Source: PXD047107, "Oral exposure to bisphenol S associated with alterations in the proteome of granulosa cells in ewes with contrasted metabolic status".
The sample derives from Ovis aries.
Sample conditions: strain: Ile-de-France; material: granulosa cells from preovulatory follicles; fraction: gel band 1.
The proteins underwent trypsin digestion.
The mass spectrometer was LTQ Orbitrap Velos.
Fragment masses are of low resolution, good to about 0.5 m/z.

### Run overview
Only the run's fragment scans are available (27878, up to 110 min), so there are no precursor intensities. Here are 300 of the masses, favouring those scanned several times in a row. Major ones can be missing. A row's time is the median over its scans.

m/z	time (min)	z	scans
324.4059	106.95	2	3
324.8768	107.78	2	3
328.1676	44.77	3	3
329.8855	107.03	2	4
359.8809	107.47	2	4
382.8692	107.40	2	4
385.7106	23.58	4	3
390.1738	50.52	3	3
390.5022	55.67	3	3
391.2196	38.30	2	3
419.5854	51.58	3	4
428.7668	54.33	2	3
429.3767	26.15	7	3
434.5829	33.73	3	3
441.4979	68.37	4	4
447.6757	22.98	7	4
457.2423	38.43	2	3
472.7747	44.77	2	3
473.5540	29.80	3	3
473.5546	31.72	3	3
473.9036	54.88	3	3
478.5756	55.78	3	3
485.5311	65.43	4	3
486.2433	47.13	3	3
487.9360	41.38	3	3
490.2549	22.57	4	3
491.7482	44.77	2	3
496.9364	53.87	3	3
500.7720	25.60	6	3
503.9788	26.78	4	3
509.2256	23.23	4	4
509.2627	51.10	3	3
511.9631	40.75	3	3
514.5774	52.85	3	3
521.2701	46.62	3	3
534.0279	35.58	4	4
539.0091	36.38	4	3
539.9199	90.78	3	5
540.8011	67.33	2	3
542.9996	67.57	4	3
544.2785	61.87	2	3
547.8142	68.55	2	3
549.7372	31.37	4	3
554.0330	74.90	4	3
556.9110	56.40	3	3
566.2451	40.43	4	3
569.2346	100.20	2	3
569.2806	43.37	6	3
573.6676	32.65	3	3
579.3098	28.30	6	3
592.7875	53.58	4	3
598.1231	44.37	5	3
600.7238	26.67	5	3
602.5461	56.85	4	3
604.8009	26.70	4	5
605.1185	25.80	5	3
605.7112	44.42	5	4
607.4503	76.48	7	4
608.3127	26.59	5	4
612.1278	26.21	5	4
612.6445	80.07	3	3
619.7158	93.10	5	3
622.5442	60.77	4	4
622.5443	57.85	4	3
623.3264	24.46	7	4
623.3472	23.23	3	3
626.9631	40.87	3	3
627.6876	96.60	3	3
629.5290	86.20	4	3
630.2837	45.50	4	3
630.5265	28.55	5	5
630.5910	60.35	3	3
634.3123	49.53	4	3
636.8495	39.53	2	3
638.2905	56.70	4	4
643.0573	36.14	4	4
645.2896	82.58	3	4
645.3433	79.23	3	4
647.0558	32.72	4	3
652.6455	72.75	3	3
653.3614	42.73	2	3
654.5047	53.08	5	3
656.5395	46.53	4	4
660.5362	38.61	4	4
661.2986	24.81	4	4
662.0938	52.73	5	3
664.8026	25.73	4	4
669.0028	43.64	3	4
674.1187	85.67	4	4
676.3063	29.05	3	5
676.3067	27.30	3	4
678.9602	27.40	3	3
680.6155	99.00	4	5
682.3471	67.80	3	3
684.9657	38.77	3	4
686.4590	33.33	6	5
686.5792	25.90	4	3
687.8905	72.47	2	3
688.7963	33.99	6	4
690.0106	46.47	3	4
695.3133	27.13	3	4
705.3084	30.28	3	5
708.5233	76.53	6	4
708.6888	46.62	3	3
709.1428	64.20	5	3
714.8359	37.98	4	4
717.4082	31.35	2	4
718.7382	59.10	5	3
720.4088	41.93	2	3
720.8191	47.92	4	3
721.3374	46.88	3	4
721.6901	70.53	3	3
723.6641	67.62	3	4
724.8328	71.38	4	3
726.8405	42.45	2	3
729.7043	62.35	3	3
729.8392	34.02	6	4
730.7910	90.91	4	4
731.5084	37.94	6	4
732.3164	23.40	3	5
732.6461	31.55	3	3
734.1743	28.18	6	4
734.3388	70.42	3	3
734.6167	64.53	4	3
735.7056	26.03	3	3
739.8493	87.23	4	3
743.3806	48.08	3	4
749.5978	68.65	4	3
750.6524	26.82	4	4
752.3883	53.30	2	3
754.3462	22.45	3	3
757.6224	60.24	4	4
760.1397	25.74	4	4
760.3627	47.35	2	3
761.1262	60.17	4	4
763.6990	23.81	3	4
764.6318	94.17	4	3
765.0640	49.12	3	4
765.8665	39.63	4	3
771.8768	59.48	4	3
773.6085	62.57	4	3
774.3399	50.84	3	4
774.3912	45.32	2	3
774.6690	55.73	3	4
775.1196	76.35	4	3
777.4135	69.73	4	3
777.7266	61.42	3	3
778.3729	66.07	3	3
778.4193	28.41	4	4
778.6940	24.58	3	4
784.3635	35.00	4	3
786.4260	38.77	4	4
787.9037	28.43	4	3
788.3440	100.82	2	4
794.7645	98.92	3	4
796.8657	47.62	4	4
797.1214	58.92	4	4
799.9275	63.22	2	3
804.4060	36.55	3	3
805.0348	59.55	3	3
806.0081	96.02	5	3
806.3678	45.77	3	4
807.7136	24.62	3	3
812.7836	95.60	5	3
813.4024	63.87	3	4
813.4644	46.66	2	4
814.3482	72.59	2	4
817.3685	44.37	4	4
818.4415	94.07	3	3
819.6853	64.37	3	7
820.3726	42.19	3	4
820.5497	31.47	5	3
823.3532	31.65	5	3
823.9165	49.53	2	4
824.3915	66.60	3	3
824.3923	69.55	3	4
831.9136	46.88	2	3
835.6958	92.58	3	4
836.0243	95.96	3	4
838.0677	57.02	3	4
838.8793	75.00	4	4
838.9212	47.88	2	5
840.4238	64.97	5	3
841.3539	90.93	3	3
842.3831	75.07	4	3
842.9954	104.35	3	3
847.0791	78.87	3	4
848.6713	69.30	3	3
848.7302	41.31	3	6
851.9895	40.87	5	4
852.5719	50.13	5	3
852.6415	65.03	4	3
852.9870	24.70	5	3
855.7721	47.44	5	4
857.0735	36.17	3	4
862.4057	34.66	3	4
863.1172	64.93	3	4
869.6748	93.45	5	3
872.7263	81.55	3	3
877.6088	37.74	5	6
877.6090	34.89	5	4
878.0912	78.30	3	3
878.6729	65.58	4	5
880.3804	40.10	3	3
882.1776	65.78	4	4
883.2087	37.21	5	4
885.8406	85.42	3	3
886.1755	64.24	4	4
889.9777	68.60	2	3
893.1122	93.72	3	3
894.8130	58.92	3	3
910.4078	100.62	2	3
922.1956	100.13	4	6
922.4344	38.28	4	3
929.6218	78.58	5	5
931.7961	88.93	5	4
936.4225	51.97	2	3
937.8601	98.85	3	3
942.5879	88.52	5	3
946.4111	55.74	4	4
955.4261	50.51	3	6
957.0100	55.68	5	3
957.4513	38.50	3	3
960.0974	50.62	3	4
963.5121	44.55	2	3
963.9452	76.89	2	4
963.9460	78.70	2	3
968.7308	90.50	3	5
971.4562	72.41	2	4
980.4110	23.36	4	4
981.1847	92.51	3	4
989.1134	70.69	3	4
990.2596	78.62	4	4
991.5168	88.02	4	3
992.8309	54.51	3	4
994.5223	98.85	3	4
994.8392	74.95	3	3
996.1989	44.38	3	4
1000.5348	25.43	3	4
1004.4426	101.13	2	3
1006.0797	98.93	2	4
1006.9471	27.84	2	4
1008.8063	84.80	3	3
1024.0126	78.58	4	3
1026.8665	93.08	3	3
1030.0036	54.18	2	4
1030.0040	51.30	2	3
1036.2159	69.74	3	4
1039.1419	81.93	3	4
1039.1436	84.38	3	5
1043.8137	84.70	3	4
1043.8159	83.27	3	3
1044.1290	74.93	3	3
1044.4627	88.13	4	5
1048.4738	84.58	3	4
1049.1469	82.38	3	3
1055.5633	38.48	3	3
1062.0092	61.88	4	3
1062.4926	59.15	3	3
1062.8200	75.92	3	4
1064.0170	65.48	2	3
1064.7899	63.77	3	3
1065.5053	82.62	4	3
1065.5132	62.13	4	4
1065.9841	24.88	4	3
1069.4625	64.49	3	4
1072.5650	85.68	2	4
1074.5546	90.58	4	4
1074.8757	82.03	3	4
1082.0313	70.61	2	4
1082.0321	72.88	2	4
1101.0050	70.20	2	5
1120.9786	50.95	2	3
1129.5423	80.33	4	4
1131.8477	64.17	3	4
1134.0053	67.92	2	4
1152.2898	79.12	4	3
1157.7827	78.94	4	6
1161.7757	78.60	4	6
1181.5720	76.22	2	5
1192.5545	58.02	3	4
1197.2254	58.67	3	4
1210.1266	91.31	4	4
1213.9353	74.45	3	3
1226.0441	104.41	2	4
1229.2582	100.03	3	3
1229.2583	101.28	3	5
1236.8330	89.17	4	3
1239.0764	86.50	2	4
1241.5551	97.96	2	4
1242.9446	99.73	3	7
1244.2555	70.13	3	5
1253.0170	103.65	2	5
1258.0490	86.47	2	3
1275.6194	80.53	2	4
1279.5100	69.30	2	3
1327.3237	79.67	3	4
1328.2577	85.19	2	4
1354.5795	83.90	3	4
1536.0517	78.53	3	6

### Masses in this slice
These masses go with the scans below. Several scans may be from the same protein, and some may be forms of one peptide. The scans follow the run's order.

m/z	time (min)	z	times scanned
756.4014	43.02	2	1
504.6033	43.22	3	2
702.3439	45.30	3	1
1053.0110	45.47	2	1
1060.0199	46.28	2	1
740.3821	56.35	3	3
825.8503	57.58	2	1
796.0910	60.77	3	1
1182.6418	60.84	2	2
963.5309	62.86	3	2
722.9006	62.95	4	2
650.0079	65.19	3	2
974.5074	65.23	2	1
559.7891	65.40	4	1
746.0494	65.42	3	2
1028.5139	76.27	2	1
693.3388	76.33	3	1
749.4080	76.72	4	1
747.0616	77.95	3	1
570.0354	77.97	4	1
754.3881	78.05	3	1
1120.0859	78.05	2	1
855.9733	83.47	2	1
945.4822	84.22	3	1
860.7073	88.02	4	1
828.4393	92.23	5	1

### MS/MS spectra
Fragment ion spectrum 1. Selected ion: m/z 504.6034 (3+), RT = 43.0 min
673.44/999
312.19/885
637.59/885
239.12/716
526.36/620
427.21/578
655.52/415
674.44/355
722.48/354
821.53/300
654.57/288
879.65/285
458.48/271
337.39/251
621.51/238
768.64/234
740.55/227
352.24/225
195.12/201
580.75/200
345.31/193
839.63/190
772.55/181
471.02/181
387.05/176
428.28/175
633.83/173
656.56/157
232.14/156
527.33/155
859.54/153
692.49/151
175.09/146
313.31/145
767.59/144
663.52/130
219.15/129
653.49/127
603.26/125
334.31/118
Annotated peaks: 175.09 [y1], 312.19 [y2], 427.21 [y3], 526.36 [y4], 673.44 [y5], 337.39 [y5(2+)], 772.55 [y6], 387.05 [y6(2+)], 859.54 [y7], 580.75 [y10(2+)], 637.59 [y11(2+)], 239.12 [b2], 352.24 [b3], 653.49 [b6], 740.55 [b7], 839.63 [b8], 334.31 [b3-H2O], 722.48 [b7-H2O], 821.53 [b8-H2O], 428.28 [y3 isotope], 527.33 [y4 isotope], 674.44 [y5 isotope]
Candidate: THLTSISVFVDHR
ID confidence: 0.99

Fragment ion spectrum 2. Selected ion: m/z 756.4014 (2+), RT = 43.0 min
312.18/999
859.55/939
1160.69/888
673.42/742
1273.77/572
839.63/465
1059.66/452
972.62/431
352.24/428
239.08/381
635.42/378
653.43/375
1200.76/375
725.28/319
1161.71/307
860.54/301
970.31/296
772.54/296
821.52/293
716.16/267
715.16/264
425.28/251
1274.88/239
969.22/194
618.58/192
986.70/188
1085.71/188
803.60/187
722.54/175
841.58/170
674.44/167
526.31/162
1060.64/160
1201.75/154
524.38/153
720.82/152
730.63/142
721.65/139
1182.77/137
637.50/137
Same neutral mass as scan 1, in a different charge state and at about the same time. Recurring here: that scan's b6, b8, y2, y4, y5, y6, y7 and y11(2+).
Annotated peaks: 312.18 [y2], 526.31 [y4], 673.42 [y5], 772.54 [y6], 859.55 [y7], 972.62 [y8], 1059.66 [y9], 1160.69 [y10], 1273.77 [y11], 637.50 [y11(2+)], 239.08 [b2], 352.24 [b3], 653.43 [b6], 839.63 [b8], 986.70 [b9], 1085.71 [b10], 1200.76 [b11], 841.58 [y7-H2O], 635.42 [b6-H2O], 722.54 [b7-H2O], 821.52 [b8-H2O], 1182.77 [b11-H2O], 425.28 [a4], 674.44 [y5 isotope], 860.54 [y7 isotope], 1060.64 [y9 isotope], 1161.71 [y10 isotope], 1201.75 [b11 isotope], 1274.88 [y11 isotope]
Candidate: THLTSISVFVDHR
ID confidence: 0.99

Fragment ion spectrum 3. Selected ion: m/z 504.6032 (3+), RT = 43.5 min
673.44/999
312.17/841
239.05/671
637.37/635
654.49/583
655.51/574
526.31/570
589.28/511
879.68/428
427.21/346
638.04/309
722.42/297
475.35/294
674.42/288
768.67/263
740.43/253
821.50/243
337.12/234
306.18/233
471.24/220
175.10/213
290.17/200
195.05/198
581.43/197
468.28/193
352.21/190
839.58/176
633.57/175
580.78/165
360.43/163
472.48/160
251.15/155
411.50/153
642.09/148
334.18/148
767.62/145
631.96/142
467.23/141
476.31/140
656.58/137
The same neutral mass as scan 2, in a different charge state and at about the same time. The peaks in common include that scan's b2, b3, b8, y2, y4, y5 and y11(2+).
Annotated peaks: 175.10 [y1], 312.17 [y2], 427.21 [y3], 526.31 [y4], 673.44 [y5], 580.78 [y10(2+)], 637.37 [y11(2+)], 471.24 [y12(3+)], 239.05 [b2], 352.21 [b3], 740.43 [b7], 839.58 [b8], 334.18 [b3-H2O], 722.42 [b7-H2O], 674.42 [y5 isotope]
Candidate: THLTSISVFVDHR
ID confidence: 0.99

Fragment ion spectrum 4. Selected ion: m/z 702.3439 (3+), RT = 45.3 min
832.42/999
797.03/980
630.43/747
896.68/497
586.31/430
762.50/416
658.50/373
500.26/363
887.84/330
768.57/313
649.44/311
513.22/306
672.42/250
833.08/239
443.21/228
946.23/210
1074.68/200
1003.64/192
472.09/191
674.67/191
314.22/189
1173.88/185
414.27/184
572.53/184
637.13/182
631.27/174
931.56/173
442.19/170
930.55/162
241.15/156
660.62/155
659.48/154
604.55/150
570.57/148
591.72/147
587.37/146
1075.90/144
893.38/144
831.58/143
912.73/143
Annotated peaks: 649.44 [y6], 762.50 [y7], 768.57 [y14(2+)], 797.03 [y15(2+)], 832.42 [y16(2+)], 896.68 [y17(2+)], 946.23 [y18(2+)], 1003.64 [y19(2+)], 314.22 [b3], 442.19 [b4], 513.22 [b5], 570.57 [b6], 672.42 [b13(2+)], 893.38 [b17(2+)], 414.27 [a4]
Candidate: VDVQAGGC[+57.0215]EGKLELNVDSSK
ID confidence: 0.99

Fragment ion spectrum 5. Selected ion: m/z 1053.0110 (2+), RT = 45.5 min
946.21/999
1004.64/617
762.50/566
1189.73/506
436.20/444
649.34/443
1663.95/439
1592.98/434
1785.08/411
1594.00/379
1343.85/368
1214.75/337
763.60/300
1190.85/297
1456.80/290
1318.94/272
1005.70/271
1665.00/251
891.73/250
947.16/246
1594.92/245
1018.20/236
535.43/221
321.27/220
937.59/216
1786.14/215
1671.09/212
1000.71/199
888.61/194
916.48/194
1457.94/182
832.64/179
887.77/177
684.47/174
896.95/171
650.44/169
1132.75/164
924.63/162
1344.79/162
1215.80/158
Same neutral mass as scan 4, at another charge and at about the same time. The peaks in common include scan 4's y6, y7, y16(2+) and y18(2+).
Annotated peaks: 321.27 [y3], 436.20 [y4], 535.43 [y5], 649.34 [y6], 762.50 [y7], 891.73 [y8], 1004.64 [y9], 1132.75 [y10], 1189.73 [y11], 1318.94 [y12], 1592.98 [y15], 1663.95 [y16], 832.64 [y16(2+)], 946.21 [y18(2+)], 916.48 [b9], 1214.75 [b12], 1343.85 [b13], 1456.80 [b14], 1785.08 [b17], 887.77 [y17-H2O(2+)], 888.61 [a9], 650.44 [y6 isotope], 763.60 [y7 isotope], 1005.70 [y9 isotope], 1190.85 [y11 isotope], 1215.80 [b12 isotope], 1344.79 [b13 isotope], 1457.94 [b14 isotope], 1594.00 [y15 isotope], 1665.00 [y16 isotope], 1786.14 [b17 isotope]
Candidate: VDVQAGGC[+57.0215]EGKLELNVDSSK
ID confidence: 0.99

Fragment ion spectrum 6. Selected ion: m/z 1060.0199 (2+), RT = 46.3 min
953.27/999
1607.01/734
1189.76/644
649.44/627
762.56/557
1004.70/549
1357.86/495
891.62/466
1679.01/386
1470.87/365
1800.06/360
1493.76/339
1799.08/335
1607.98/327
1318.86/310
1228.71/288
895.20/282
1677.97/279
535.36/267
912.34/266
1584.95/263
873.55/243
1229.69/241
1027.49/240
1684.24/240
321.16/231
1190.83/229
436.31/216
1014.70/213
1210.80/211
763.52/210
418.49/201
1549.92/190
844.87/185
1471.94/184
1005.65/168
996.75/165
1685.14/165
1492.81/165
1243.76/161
Against scan 4, the neutral mass is about 14.02 Da heavier. Shared peaks include scan 4's y6 and y7. Shifted by that mass, divided by the ion's charge: scan 4's y18(2+) to 953.27.
Annotated peaks: 321.16 [y3], 436.31 [y4], 535.36 [y5], 649.44 [y6], 762.56 [y7], 891.62 [y8], 1004.70 [y9], 1189.76 [y11], 1318.86 [y12], 1492.81 [y13], 1549.92 [y14], 1607.01 [y15], 1677.97 [y16], 953.27 [y18(2+)], 1228.71 [b12], 1357.86 [b13], 1470.87 [b14], 1584.95 [b15], 1799.08 [b17], 873.55 [y8-H2O], 1210.80 [b12-H2O], 763.52 [y7 isotope], 1005.65 [y9 isotope], 1190.83 [y11 isotope], 1229.69 [b12 isotope], 1471.94 [b14 isotope], 1607.98 [y15 isotope], 1800.06 [b17 isotope]
Candidate: VDVQAGGC[+71.0371]EGKLELNVDSSK
ID confidence: 0.90

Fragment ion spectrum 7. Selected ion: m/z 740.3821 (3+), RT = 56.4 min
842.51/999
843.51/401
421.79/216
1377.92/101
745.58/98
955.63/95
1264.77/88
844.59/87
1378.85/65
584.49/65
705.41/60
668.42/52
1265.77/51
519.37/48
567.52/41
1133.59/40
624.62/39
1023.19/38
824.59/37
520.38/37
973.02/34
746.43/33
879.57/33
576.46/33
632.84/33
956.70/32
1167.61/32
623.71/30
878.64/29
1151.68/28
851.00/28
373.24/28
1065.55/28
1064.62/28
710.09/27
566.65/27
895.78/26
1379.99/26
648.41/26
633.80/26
Annotated peaks: 519.37 [y4], 648.41 [y5], 745.58 [y6], 373.24 [y6(2+)], 842.51 [y7], 421.79 [y7(2+)], 955.63 [y8], 520.38 [b4], 878.64 [b7], 1064.62 [b8], 1151.68 [b9], 576.46 [b9(2+)], 1264.77 [b10], 632.84 [b10(2+)], 1377.92 [b11], 1023.19 [b17(2+)], 824.59 [y7-H2O], 1133.59 [b9-H2O], 746.43 [y6 isotope], 843.51 [y7 isotope], 1265.77 [b10 isotope], 1378.85 [b11 isotope]
Candidate: YLDKTEQWSLLPPETKDR
ID confidence: 0.99

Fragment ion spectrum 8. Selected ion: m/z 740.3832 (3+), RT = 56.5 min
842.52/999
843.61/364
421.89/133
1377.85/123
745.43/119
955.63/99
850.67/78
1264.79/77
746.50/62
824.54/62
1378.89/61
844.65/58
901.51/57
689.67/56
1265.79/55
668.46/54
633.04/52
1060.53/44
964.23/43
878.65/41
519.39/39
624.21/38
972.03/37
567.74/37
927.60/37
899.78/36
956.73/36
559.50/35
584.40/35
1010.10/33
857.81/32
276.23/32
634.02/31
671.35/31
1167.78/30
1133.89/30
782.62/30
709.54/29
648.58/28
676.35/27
The same precursor as scan 7 and at about the same time. Shared peaks include that scan's b10, b10(2+), b11, y4, y6, y7, y7(2+) and y8.
Annotated peaks: 519.39 [y4], 745.43 [y6], 842.52 [y7], 421.89 [y7(2+)], 955.63 [y8], 972.03 [y16(2+)], 878.65 [b7], 1264.79 [b10], 633.04 [b10(2+)], 1377.85 [b11], 689.67 [b11(2+)], 901.51 [b15(2+)], 824.54 [y7-H2O], 746.50 [y6 isotope], 843.61 [y7 isotope], 1265.79 [b10 isotope], 1378.89 [b11 isotope]
Candidate: YLDKTEQWSLLPPETKDR
ID confidence: 0.90

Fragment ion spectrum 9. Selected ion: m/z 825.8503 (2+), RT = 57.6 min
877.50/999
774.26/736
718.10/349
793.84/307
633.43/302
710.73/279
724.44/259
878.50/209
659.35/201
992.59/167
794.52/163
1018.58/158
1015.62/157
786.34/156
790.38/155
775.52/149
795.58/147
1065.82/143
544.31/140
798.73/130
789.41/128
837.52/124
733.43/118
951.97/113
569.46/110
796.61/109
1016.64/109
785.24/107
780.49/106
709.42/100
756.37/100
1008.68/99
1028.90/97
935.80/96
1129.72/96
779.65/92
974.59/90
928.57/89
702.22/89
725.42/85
Annotated peaks: 633.43 [y5], 780.49 [y6], 877.50 [y7], 992.59 [y8], 1129.72 [y9], 659.35 [b6], 774.26 [b7], 1018.58 [b9], 974.59 [y8-H2O], 756.37 [b7-H2O], 878.50 [y7 isotope]
Candidate: DDGSFHDPFPVM[+15.9949]DR
ID confidence: 0.90

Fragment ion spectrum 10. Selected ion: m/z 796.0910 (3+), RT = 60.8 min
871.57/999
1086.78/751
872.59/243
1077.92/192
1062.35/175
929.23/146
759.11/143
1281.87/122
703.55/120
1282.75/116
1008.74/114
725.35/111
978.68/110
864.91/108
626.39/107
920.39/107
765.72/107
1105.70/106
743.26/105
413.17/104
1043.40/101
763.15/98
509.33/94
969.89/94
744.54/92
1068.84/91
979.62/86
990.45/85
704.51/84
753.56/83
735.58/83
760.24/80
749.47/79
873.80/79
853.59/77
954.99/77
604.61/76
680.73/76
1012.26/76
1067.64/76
Annotated peaks: no assignments
Candidate: not identified

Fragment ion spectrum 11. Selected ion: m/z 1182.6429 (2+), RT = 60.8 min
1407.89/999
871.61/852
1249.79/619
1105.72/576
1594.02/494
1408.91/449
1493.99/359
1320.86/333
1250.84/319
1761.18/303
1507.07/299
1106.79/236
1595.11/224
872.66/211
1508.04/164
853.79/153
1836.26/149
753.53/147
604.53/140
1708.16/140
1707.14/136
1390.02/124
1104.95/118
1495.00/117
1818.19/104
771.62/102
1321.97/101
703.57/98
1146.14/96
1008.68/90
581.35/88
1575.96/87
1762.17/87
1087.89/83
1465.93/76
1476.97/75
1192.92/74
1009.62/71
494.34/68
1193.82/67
Annotated peaks: 604.53 [y6], 703.57 [y7], 871.61 [y9], 1008.68 [y10], 1105.72 [y11], 1192.92 [y12], 1249.79 [y13], 1320.86 [y14], 1407.89 [y15], 1507.07 [y16], 1594.02 [y17], 1707.14 [y18], 771.62 [b7], 1493.99 [b15], 1761.18 [b18], 1390.02 [y15-H2O], 1575.96 [y17-H2O], 753.53 [b7-H2O], 1476.97 [b15-NH3], 1465.93 [a15], 1087.89 [a11 or y11-H2O], 1818.19 [b19 or y19-NH3], 872.66 [y9 isotope], 1009.62 [y10 isotope], 1106.79 [y11 isotope], 1193.82 [y12 isotope], 1250.84 [y13 isotope], 1321.97 [y14 isotope], 1408.91 [y15 isotope], 1495.00 [b15 isotope], 1508.04 [y16 isotope], 1595.11 [y17 isotope], 1708.16 [y18 isotope], 1762.17 [b18 isotope]
Candidate: TISEVQLSVSAGSPHPAVGSLTVK
ID confidence: 0.99

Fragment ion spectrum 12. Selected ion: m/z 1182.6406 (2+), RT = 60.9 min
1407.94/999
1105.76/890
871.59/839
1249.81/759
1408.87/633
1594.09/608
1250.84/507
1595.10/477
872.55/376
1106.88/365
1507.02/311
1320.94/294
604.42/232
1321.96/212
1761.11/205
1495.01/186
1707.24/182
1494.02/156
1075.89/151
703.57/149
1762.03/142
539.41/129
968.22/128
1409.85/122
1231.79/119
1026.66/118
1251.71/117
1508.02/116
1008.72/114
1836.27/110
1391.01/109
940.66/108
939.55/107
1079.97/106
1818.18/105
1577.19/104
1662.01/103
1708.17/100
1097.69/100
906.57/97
The same precursor as scan 11 and at about the same time. Recurring here: scan 11's y10, y11, y13, y14, y15, y16, y17 and y18.
Annotated peaks: 604.42 [y6], 703.57 [y7], 871.59 [y9], 1008.72 [y10], 1105.76 [y11], 1249.81 [y13], 1320.94 [y14], 1407.94 [y15], 1507.02 [y16], 1594.09 [y17], 1707.24 [y18], 1075.89 [y22(2+)], 1494.02 [b15], 1662.01 [b17], 1761.11 [b18], 1391.01 [y15-NH3], 939.55 [b9-H2O], 940.66 [b9-NH3], 1026.66 [b10-H2O], 1097.69 [b11-H2O], 1231.79 [a13 or y13-H2O], 1818.18 [b19 or y19-NH3], 872.55 [y9 isotope], 1106.88 [y11 isotope], 1250.84 [y13 isotope], 1321.96 [y14 isotope], 1408.87 [y15 isotope], 1508.02 [y16 isotope], 1595.10 [y17 isotope], 1708.17 [y18 isotope], 1762.03 [b18 isotope]
Candidate: TISEVQLSVSAGSPHPAVGSLTVK
ID confidence: 0.99

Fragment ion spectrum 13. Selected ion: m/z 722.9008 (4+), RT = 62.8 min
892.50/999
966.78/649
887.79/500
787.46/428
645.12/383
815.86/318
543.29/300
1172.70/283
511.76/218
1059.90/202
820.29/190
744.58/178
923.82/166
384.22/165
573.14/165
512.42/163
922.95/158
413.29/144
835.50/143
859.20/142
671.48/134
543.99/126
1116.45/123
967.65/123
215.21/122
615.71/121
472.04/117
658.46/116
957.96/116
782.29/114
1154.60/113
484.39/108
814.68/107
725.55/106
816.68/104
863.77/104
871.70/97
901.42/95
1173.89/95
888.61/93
Annotated peaks: 543.29 [y5], 671.48 [y6], 871.70 [y8], 511.76 [y15(3+)], 815.86 [y16(2+)], 859.20 [y17(2+)], 573.14 [y17(3+)], 887.79 [y18(2+)], 922.95 [y19(2+)], 966.78 [y20(2+)], 645.12 [y20(3+)], 1059.90 [y22(2+)], 1116.45 [y23(2+)], 744.58 [y23(3+)], 820.29 [y25(3+)], 892.50 [y27(3+)], 215.21 [b2], 658.46 [b6], 1172.70 [b12], 413.29 [b4-H2O], 1154.60 [b12-H2O]
Candidate: TISEVQLSVSAGSPHPAVGSLTVKAPLSR
ID confidence: 0.99

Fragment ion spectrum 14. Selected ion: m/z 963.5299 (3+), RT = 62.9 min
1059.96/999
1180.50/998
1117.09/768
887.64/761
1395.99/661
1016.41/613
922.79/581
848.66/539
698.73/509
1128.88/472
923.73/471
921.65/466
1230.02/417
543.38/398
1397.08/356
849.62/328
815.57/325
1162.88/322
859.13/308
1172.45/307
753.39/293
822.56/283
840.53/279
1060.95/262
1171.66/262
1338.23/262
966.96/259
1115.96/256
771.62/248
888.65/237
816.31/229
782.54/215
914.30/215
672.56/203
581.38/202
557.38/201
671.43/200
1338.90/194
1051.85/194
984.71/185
The same neutral mass as scan 13, in a different charge state and at about the same time. Recurring here: that scan's y5, y6, y16(2+), y17(2+), y18(2+) and y20(2+).
Annotated peaks: 543.38 [y5], 671.43 [y6], 984.71 [y9], 1128.88 [y11], 1395.99 [y14], 698.73 [y14(2+)], 815.57 [y16(2+)], 859.13 [y17(2+)], 887.64 [y18(2+)], 966.96 [y20(2+)], 1016.41 [y21(2+)], 1180.50 [y24(2+)], 1230.02 [y25(2+)], 1338.23 [y27(2+)], 771.62 [b7], 914.30 [y19-H2O(2+)], 840.53 [b8-H2O], 822.56 [b17-H2O(2+)], 753.39 [b7-H2O or y7-NH3], 1059.96 [y22(2+) or b22(2+)], 1397.08 [y14 isotope]
Candidate: TISEVQLSVSAGSPHPAVGSLTVKAPLSR
ID confidence: 0.99

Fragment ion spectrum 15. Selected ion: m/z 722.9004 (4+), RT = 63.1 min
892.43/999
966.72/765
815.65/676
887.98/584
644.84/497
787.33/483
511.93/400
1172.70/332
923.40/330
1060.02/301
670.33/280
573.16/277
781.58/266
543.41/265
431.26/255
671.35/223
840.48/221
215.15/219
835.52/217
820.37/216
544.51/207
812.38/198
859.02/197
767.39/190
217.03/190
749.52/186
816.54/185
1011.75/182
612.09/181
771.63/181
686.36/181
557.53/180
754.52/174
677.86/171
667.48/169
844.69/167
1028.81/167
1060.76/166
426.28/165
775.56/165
The same precursor as scan 13 and at about the same time. Recurring here: that scan's y17(2+), y17(3+), y18(2+), y19(2+), y20(2+), y20(3+), y25(3+) and y27(3+).
Annotated peaks: 543.41 [y5], 767.39 [y15(2+)], 511.93 [y15(3+)], 815.65 [y16(2+)], 859.02 [y17(2+)], 573.16 [y17(3+)], 887.98 [y18(2+)], 923.40 [y19(2+)], 966.72 [y20(2+)], 644.84 [y20(3+)], 677.86 [y21(3+)], 787.33 [y24(3+)], 820.37 [y25(3+)], 892.43 [y27(3+)], 215.15 [b2], 431.26 [b4], 1172.70 [b12], 754.52 [b7-NH3], 840.48 [b8-H2O], 1060.02 [b22(2+) or y22(2+)]
Candidate: TISEVQLSVSAGSPHPAVGSLTVKAPLSR
ID confidence: 0.99

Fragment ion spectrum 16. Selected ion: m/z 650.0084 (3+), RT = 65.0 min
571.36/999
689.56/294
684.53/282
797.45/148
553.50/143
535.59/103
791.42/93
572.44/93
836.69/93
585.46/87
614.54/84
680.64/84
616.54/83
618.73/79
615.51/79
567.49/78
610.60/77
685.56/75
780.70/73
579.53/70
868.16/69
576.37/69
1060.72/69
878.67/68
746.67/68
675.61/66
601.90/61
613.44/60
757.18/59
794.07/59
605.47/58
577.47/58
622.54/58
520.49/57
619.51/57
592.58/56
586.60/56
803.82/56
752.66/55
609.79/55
Relative to scan 7, the neutral mass is about 271.12 Da lighter. Recurring here: that scan's b4, b7 and b9(2+). Shifted by that mass: scan 7's y7 to 571.36 (y5 here), y8 to 684.53 (y6 here).
Annotated peaks: 571.36 [y5], 684.53 [y6], 797.45 [y7], 836.69 [y14(2+)], 520.49 [b4], 878.67 [b7], 576.37 [b9(2+)], 689.56 [b11(2+)], 553.50 [y5-H2O], 680.64 [b11-H2O(2+)], 572.44 [y5 isotope], 685.56 [y6 isotope]
Candidate: YLDKTEQWSLLPPETK
ID confidence: 0.90

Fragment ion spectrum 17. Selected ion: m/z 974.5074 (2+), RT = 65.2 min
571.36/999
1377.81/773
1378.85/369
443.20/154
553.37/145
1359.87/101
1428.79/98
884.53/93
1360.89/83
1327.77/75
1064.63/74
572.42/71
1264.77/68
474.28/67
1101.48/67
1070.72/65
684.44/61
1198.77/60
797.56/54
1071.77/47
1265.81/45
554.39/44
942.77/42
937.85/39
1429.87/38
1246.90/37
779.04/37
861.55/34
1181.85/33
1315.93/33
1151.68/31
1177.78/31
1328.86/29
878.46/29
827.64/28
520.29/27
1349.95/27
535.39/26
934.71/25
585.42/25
Same neutral mass as scan 16, in a different charge state and at about the same time. Recurring here: scan 16's b4, b7, y5, y6 and y7.
Annotated peaks: 474.28 [y4], 571.36 [y5], 684.44 [y6], 797.56 [y7], 884.53 [y8], 443.20 [y8(2+)], 1070.72 [y9], 1198.77 [y10], 1327.77 [y11], 1428.79 [y12], 779.04 [y13(2+)], 520.29 [b4], 878.46 [b7], 1064.63 [b8], 1151.68 [b9], 1264.77 [b10], 1377.81 [b11], 553.37 [y5-H2O], 861.55 [b7-NH3], 1359.87 [b11-H2O], 572.42 [y5 isotope], 1071.77 [y9 isotope], 1265.81 [b10 isotope], 1328.86 [y11 isotope], 1360.89 [b11-H2O isotope], 1378.85 [b11 isotope], 1429.87 [y12 isotope]
Candidate: YLDKTEQWSLLPPETK
ID confidence: 0.99

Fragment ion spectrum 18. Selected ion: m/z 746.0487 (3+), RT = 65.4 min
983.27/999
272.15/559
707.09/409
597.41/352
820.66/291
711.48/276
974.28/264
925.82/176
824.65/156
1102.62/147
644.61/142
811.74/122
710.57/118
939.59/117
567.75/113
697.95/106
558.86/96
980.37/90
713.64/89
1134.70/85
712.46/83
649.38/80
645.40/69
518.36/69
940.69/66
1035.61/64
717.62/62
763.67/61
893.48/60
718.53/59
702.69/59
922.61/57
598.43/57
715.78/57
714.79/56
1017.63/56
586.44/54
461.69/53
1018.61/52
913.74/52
Annotated peaks: 272.15 [y2], 597.41 [y5], 711.48 [y6], 824.65 [y7], 939.59 [y8], 1102.62 [y9], 1035.61 [b9], 518.36 [b9(2+)], 1134.70 [b10], 567.75 [b10(2+)], 649.38 [b11(2+)], 707.09 [b12(2+)], 763.67 [b13(2+)], 820.66 [b14(2+)], 925.82 [b16(2+)], 983.27 [b17(2+)], 713.64 [y12-H2O(2+)], 1017.63 [b9-H2O], 558.86 [b10-H2O(2+)], 697.95 [b12-H2O(2+)], 811.74 [b14-H2O(2+)], 974.28 [b17-H2O(2+)], 598.43 [y5 isotope], 712.46 [y6 isotope], 940.69 [y8 isotope]
Candidate: EGALHREEIVYDLNPLDPR
ID confidence: 0.99

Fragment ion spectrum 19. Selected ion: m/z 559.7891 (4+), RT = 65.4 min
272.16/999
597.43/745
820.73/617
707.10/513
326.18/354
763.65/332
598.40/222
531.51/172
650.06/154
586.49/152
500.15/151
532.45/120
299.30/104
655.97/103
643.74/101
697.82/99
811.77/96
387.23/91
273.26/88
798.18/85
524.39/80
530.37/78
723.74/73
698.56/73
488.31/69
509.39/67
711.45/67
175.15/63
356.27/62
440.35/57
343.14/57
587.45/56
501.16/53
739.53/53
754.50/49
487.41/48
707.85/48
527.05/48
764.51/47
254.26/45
The same neutral mass as scan 18, in a different charge state and at about the same time. Recurring here: that scan's b12(2+), b13(2+), b14(2+), y2, y5 and y6.
Annotated peaks: 175.15 [y1], 272.16 [y2], 387.23 [y3], 500.15 [y4], 597.43 [y5], 299.30 [y5(2+)], 711.45 [y6], 356.27 [y6(2+)], 707.10 [b12(2+)], 763.65 [b13(2+)], 820.73 [b14(2+)], 655.97 [b17(3+)], 254.26 [y2-H2O], 697.82 [b12-H2O(2+)], 754.50 [b13-H2O(2+)], 811.77 [b14-H2O(2+) or b14-NH3(2+)], 501.16 [y4 isotope], 598.40 [y5 isotope]
Candidate: EGALHREEIVYDLNPLDPR
ID confidence: 0.90

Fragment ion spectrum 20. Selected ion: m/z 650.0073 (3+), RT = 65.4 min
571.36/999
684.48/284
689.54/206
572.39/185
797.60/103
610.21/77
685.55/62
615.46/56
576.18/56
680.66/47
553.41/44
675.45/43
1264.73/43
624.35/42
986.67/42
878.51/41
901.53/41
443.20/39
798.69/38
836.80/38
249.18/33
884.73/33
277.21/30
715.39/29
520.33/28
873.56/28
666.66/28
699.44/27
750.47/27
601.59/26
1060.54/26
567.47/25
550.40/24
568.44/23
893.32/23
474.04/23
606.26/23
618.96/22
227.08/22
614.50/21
The same neutral mass as scan 17, in a different charge state and at about the same time. Shared peaks include that scan's b4, b7, b10, y5, y6 and y7.
Annotated peaks: 571.36 [y5], 684.48 [y6], 797.60 [y7], 836.80 [y14(2+)], 277.21 [b2], 520.33 [b4], 750.47 [b6], 878.51 [b7], 1264.73 [b10], 689.54 [b11(2+)], 901.53 [b15(2+)], 553.41 [y5-H2O], 567.47 [b9-H2O(2+)], 249.18 [a2], 572.39 [y5 isotope], 685.55 [y6 isotope], 798.69 [y7 isotope]
Candidate: YLDKTEQWSLLPPETK
ID confidence: 0.99

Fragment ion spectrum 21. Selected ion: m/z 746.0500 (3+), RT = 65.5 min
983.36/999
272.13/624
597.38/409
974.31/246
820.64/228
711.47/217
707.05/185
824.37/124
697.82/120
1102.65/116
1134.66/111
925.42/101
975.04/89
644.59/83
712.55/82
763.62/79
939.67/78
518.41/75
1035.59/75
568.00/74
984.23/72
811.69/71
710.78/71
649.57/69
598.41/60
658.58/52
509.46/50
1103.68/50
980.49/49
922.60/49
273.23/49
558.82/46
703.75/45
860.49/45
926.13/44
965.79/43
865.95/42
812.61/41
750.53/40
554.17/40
The same neutral mass as scan 19, at another charge and at about the same time. The peaks in common include that scan's b12(2+), b13(2+), b14(2+), y2, y5 and y6.
Annotated peaks: 272.13 [y2], 597.38 [y5], 711.47 [y6], 824.37 [y7], 939.67 [y8], 1102.65 [y9], 1035.59 [b9], 518.41 [b9(2+)], 1134.66 [b10], 568.00 [b10(2+)], 707.05 [b12(2+)], 763.62 [b13(2+)], 820.64 [b14(2+)], 925.42 [b16(2+)], 983.36 [b17(2+)], 558.82 [b10-H2O(2+)], 974.31 [b17-H2O(2+)], 598.41 [y5 isotope], 712.55 [y6 isotope], 1103.68 [y9 isotope]
Candidate: EGALHREEIVYDLNPLDPR
ID confidence: 0.99

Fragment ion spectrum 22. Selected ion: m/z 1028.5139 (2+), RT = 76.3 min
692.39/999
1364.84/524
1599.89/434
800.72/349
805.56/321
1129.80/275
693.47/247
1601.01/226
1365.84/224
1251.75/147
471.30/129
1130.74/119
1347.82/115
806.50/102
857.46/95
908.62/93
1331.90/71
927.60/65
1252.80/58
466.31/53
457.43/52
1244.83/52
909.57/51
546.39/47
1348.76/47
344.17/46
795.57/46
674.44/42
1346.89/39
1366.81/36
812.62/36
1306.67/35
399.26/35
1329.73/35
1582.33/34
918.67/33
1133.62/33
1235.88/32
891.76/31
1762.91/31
Annotated peaks: 466.31 [y4], 692.39 [y6], 805.56 [y7], 918.67 [y8], 1129.80 [y10], 1244.83 [y11], 1331.90 [y12], 1599.89 [y15], 800.72 [y15(2+)], 344.17 [b3], 457.43 [b4], 812.62 [b8], 927.60 [b9], 1251.75 [b12], 1364.84 [b13], 1762.91 [b17], 674.44 [y6-H2O], 795.57 [b8-NH3], 1346.89 [b13-H2O], 1347.82 [b13-NH3], 693.47 [y6 isotope], 806.50 [y7 isotope], 1130.74 [y10 isotope], 1252.80 [b12 isotope], 1348.76 [b13-NH3 isotope], 1365.84 [b13 isotope], 1601.01 [y15 isotope]
Candidate: TLEIPGNSDPNIIPEGDFK
ID confidence: 0.99

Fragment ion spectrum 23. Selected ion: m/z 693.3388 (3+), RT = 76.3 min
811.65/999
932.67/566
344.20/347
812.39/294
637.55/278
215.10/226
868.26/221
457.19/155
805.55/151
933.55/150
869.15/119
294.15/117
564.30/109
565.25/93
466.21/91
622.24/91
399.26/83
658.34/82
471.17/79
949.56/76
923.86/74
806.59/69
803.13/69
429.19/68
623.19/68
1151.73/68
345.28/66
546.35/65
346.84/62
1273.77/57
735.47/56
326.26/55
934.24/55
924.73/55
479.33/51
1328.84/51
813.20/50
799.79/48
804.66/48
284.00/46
Against scan 22, this peptide measures about 21.98 Da heavier. Shared peaks include scan 22's b3, b4, b8, y4 and y7. Moved by the same mass, divided by the ion's charge: scan 22's b9 to 949.56, b12 to 1273.77, y15(2+) to 811.65.
Annotated peaks: 294.15 [y2], 466.21 [y4], 346.84 [y6(2+)], 805.55 [y7], 811.65 [y15(2+)], 868.26 [y16(2+)], 932.67 [y17(2+)], 215.10 [b2], 344.20 [b3], 457.19 [b4], 812.39 [b8], 949.56 [b9], 1273.77 [b12], 637.55 [b12(2+)], 326.26 [b3-H2O], 429.19 [a4], 806.59 [y7 isotope], 813.20 [b8 isotope]
Candidate: TLEIPGNSDPNIIPEGDFK, carrying a sodium ion in place of a proton (+21.982 Da) at an undetermined site
ID confidence: 0.90

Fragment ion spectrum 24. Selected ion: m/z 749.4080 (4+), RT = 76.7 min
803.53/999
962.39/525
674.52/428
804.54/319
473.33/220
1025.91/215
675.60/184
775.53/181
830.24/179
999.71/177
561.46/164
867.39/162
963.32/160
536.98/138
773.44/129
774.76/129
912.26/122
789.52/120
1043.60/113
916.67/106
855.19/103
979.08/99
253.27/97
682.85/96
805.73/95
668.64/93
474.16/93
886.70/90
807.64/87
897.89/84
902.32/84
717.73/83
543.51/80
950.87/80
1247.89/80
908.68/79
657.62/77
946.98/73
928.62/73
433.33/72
Annotated peaks: 561.46 [y5], 674.52 [y6], 789.52 [y7], 473.33 [y8(2+)], 807.64 [y13(2+)], 962.39 [y16(2+)], 897.89 [y22(3+)], 946.98 [y23(3+)], 433.33 [b3], 803.53 [b6], 916.67 [b7], 536.98 [b8(2+)], 830.24 [b13(2+)], 1025.91 [b16(2+)], 928.62 [y8-NH3], 1043.60 [y9-NH3], 775.53 [a6], 543.51 [y5-H2O or b4-H2O], 774.76 [y19(3+) or b18(3+)], 855.19 [y14-H2O(2+) or y21(3+)], 675.60 [y6 isotope], 804.54 [b6 isotope]
Candidate: RFEQLELRPVLYNYLDRDLTVSVR
ID confidence: 0.99

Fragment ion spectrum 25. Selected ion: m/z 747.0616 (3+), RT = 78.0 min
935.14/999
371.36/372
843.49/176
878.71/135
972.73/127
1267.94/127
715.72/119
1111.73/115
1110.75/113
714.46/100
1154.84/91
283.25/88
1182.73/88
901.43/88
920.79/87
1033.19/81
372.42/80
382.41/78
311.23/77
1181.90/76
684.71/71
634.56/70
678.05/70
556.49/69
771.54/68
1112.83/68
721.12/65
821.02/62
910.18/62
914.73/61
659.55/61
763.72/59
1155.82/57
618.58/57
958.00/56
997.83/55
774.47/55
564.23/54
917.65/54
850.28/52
Annotated peaks: 371.36 [y3], 714.46 [y6], 843.49 [y7], 972.73 [y8], 1154.84 [b10], 1267.94 [b11], 634.56 [b11(2+)], 763.72 [b13(2+)], 821.02 [b14(2+)], 878.71 [b15(2+)], 935.14 [b16(2+)], 1033.19 [b18(2+)], 372.42 [y3 isotope], 1155.82 [b10 isotope]
Candidate: ALELLKEEDLIEEDDIPVR
ID confidence: 0.99

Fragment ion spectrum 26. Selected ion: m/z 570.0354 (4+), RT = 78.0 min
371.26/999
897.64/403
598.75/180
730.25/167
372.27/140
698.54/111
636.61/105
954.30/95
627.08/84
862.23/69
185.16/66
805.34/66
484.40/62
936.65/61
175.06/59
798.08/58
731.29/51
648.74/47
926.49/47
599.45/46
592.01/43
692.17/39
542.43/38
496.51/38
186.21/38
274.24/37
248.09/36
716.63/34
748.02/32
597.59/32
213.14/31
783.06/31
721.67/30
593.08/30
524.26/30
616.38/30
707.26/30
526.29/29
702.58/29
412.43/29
Annotated peaks: 175.06 [y1], 274.24 [y2], 371.26 [y3], 484.40 [y4], 599.45 [y5], 805.34 [y13(2+)], 698.54 [y17(3+)], 185.16 [b2], 897.64 [b15(2+)], 954.30 [b16(2+)], 730.25 [y18-H2O(3+)], 372.27 [y3 isotope]
Candidate: ALELLKEEDLIEEDDIPVR with a calcium ion in place of two protons (+37.947 Da) (unlocalised)
ID confidence: 0.40

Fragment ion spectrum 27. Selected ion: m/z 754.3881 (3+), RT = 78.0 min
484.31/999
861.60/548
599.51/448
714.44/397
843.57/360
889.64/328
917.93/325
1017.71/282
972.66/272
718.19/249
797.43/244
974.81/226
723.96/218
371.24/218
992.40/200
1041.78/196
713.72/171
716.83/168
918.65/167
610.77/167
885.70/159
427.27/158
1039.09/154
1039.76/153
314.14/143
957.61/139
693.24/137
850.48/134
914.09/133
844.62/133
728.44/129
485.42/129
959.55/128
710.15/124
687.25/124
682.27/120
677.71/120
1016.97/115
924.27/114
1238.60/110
Annotated peaks: no assignments
Candidate: unassigned

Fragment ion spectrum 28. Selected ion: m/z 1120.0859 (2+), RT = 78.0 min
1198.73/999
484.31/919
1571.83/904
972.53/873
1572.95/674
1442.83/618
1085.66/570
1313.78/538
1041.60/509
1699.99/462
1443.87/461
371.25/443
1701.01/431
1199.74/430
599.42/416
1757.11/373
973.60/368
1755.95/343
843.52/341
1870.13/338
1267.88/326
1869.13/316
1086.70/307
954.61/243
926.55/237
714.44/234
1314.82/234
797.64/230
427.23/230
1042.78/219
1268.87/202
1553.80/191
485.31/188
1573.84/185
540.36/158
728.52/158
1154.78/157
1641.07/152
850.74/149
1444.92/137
Same neutral mass as scan 25, in a different charge state and at about the same time. Recurring here: that scan's b10, b11, y3, y6, y7 and y8.
Annotated peaks: 371.25 [y3], 484.31 [y4], 599.42 [y5], 714.44 [y6], 843.52 [y7], 972.53 [y8], 1085.66 [y9], 1198.73 [y10], 1313.78 [y11], 1442.83 [y12], 1571.83 [y13], 1699.99 [y14], 850.74 [y14(2+)], 427.23 [b4], 540.36 [b5], 797.64 [b7], 926.55 [b8], 1041.60 [b9], 1154.78 [b10], 1267.88 [b11], 1641.07 [b14], 1755.95 [b15], 1869.13 [b16], 1553.80 [y13-H2O], 954.61 [y8-H2O or y16-H2O(2+)], 485.31 [y4 isotope], 973.60 [y8 isotope], 1042.78 [b9 isotope], 1086.70 [y9 isotope], 1199.74 [y10 isotope], 1268.87 [b11 isotope], 1314.82 [y11 isotope], 1443.87 [y12 isotope], 1572.95 [y13 isotope], 1701.01 [y14 isotope], 1757.11 [b15 isotope], 1870.13 [b16 isotope]
Candidate: ALELLKEEDLIEEDDIPVR
ID confidence: 0.99

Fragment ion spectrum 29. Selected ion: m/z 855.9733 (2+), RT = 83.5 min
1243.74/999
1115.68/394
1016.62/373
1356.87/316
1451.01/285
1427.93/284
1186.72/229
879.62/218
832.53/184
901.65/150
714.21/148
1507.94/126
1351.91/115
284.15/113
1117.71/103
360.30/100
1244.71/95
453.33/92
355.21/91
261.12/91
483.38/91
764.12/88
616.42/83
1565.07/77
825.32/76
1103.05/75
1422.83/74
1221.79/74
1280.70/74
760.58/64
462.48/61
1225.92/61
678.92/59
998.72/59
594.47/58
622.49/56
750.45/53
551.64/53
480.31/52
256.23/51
Annotated peaks: 261.12 [y3], 360.30 [y4], 594.47 [y6], 879.62 [y9], 1016.62 [y10], 1115.68 [y11], 1186.72 [y12], 1243.74 [y13], 622.49 [y13(2+)], 1356.87 [y14], 678.92 [y14(2+)], 1427.93 [y15], 764.12 [y16(2+)], 284.15 [b3], 355.21 [b4], 832.53 [b9], 1117.71 [b12], 1280.70 [b13], 1351.91 [b14], 1451.01 [b15], 1507.94 [b16], 1565.07 [b17], 760.58 [y8-H2O], 998.72 [y10-H2O], 256.23 [a3], 1422.83 [a15], 1244.71 [y13 isotope]
Candidate: ALVALGAVDTALYAVGGK, carrying a sodium ion in place of a proton (+21.982 Da) at an undetermined site
ID confidence: 0.90

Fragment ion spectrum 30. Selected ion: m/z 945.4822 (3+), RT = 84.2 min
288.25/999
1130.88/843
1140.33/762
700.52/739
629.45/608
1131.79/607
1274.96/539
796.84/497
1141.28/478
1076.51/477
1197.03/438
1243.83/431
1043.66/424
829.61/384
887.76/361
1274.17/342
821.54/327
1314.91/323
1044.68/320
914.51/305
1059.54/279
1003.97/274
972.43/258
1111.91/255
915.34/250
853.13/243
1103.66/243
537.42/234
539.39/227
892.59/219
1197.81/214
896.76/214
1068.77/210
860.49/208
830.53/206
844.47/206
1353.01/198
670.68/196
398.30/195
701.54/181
Annotated peaks: no assignments
Candidate: none found

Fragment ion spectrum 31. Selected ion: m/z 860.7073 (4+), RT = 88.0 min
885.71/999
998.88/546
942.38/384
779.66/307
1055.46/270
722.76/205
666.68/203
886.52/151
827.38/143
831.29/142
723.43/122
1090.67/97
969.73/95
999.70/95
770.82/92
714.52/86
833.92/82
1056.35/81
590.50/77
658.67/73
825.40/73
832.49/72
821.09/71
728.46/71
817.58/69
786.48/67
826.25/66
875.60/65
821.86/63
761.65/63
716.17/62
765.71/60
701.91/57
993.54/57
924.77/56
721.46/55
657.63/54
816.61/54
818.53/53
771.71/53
Annotated peaks: 590.50 [y6], 969.73 [y9], 885.71 [y16(2+)], 998.88 [y18(2+)], 1055.46 [y19(2+)], 728.46 [b6], 1090.67 [b9], 666.68 [b11(2+)], 779.66 [b13(2+) or y14(2+)], 942.38 [y17(2+) or b16(2+)]
Candidate: VEEVDRFSQLQLLLPDSLTTWEIHGVSLSK
ID confidence: 0.90

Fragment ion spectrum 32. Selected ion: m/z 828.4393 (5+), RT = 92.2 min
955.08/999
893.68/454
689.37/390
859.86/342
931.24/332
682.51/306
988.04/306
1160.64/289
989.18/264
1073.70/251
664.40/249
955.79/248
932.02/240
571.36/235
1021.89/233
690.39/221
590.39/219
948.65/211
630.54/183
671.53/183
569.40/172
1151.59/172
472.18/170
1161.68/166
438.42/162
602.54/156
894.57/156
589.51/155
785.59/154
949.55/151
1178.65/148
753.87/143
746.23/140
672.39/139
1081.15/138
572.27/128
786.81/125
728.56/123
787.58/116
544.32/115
Annotated peaks: 1073.70 [y9], 859.86 [y23(3+)], 931.24 [y25(3+)], 988.04 [y27(3+)], 590.39 [b6], 689.37 [b7], 948.65 [b10], 1178.65 [b12], 1160.64 [b12-H2O], 690.39 [b7 isotope], 949.55 [b10 isotope], 1161.68 [b12-H2O isotope]
Candidate: SM[+15.9949]QGGLVGSDETVALTAFVVIALHHGLVVFPDKTSEQLR
ID confidence: 0.90

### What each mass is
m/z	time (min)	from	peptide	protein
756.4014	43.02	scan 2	THLTSISVFVDHR	C4a anaphylatoxin (A0A836CVH6)
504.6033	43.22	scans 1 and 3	THLTSISVFVDHR	C4a anaphylatoxin (A0A836CVH6)
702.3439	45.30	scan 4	VDVQAGGC[+57.0215]EGKLELNVDSSK	C4a anaphylatoxin (A0A836CVH6)
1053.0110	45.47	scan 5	VDVQAGGC[+57.0215]EGKLELNVDSSK	C4a anaphylatoxin (A0A836CVH6)
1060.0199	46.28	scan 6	VDVQAGGC[+71.0371]EGKLELNVDSSK	C4a anaphylatoxin (A0A836CVH6)
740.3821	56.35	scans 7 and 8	YLDKTEQWSLLPPETKDR	C4a anaphylatoxin (A0A836CVH6)
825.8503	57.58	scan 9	DDGSFHDPFPVM[+15.9949]DR	C4a anaphylatoxin (A0A836CVH6)
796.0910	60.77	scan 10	unassigned	-
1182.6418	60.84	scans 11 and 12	TISEVQLSVSAGSPHPAVGSLTVK	C4a anaphylatoxin (A0A836CVH6)
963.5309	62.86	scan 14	TISEVQLSVSAGSPHPAVGSLTVKAPLSR	C4a anaphylatoxin (A0A836CVH6)
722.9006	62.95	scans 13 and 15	TISEVQLSVSAGSPHPAVGSLTVKAPLSR	C4a anaphylatoxin (A0A836CVH6)
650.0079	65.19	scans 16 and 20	YLDKTEQWSLLPPETK	C4a anaphylatoxin (A0A836CVH6)
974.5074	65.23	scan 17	YLDKTEQWSLLPPETK	C4a anaphylatoxin (A0A836CVH6)
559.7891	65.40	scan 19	EGALHREEIVYDLNPLDPR	C4a anaphylatoxin (A0A836CVH6)
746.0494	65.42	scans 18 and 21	EGALHREEIVYDLNPLDPR	C4a anaphylatoxin (A0A836CVH6)
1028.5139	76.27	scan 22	TLEIPGNSDPNIIPEGDFK	C4a anaphylatoxin (A0A836CVH6)
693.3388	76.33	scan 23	TLEIPGNSDPNIIPEGDFK with a sodium ion in place of a proton (+21.982 Da) (unlocalised)	C4a anaphylatoxin (A0A836CVH6)
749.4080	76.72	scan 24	RFEQLELRPVLYNYLDRDLTVSVR	C4a anaphylatoxin (A0A836CVH6) (or a close relative)
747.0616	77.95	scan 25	ALELLKEEDLIEEDDIPVR	C4a anaphylatoxin (A0A836CVH6)
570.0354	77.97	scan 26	ALELLKEEDLIEEDDIPVR + a calcium ion in place of two protons (+37.947 Da) (site open) (only a guess)	C4a anaphylatoxin (A0A836CVH6), if the peptide is right
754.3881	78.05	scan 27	unassigned	-
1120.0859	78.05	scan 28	ALELLKEEDLIEEDDIPVR	C4a anaphylatoxin (A0A836CVH6)
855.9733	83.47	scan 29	ALVALGAVDTALYAVGGK with a sodium ion in place of a proton (+21.982 Da) (unlocalised)	C4a anaphylatoxin (A0A836CVH6)
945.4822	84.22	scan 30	unassigned	-
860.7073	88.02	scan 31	VEEVDRFSQLQLLLPDSLTTWEIHGVSLSK	C4a anaphylatoxin (A0A836CVH6)
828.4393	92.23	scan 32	SM[+15.9949]QGGLVGSDETVALTAFVVIALHHGLVVFPDKTSEQLR	C4a anaphylatoxin (A0A836CVH6)

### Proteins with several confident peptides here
- Scans 1, 2, 3, 4, 5, 6, 7, 8, 9, 11, 12, 13, 14, 15, 16, 17, 18, 19, 20, 21, 22, 23, 24, 25, 28, 29, 31 and 32: 14 peptides of C4a anaphylatoxin (JEQ12_010475, A0A836CVH6). These scans cover residues 439-467, 523-535, 559-578, 596-613, 756-774, 785-814, 844-867, 935-953, 956-974, 1026-1043 and 1112-1164 of its 1742 residues. 1 of the peptides could also come from a close relative. Scan 26 may belong here too.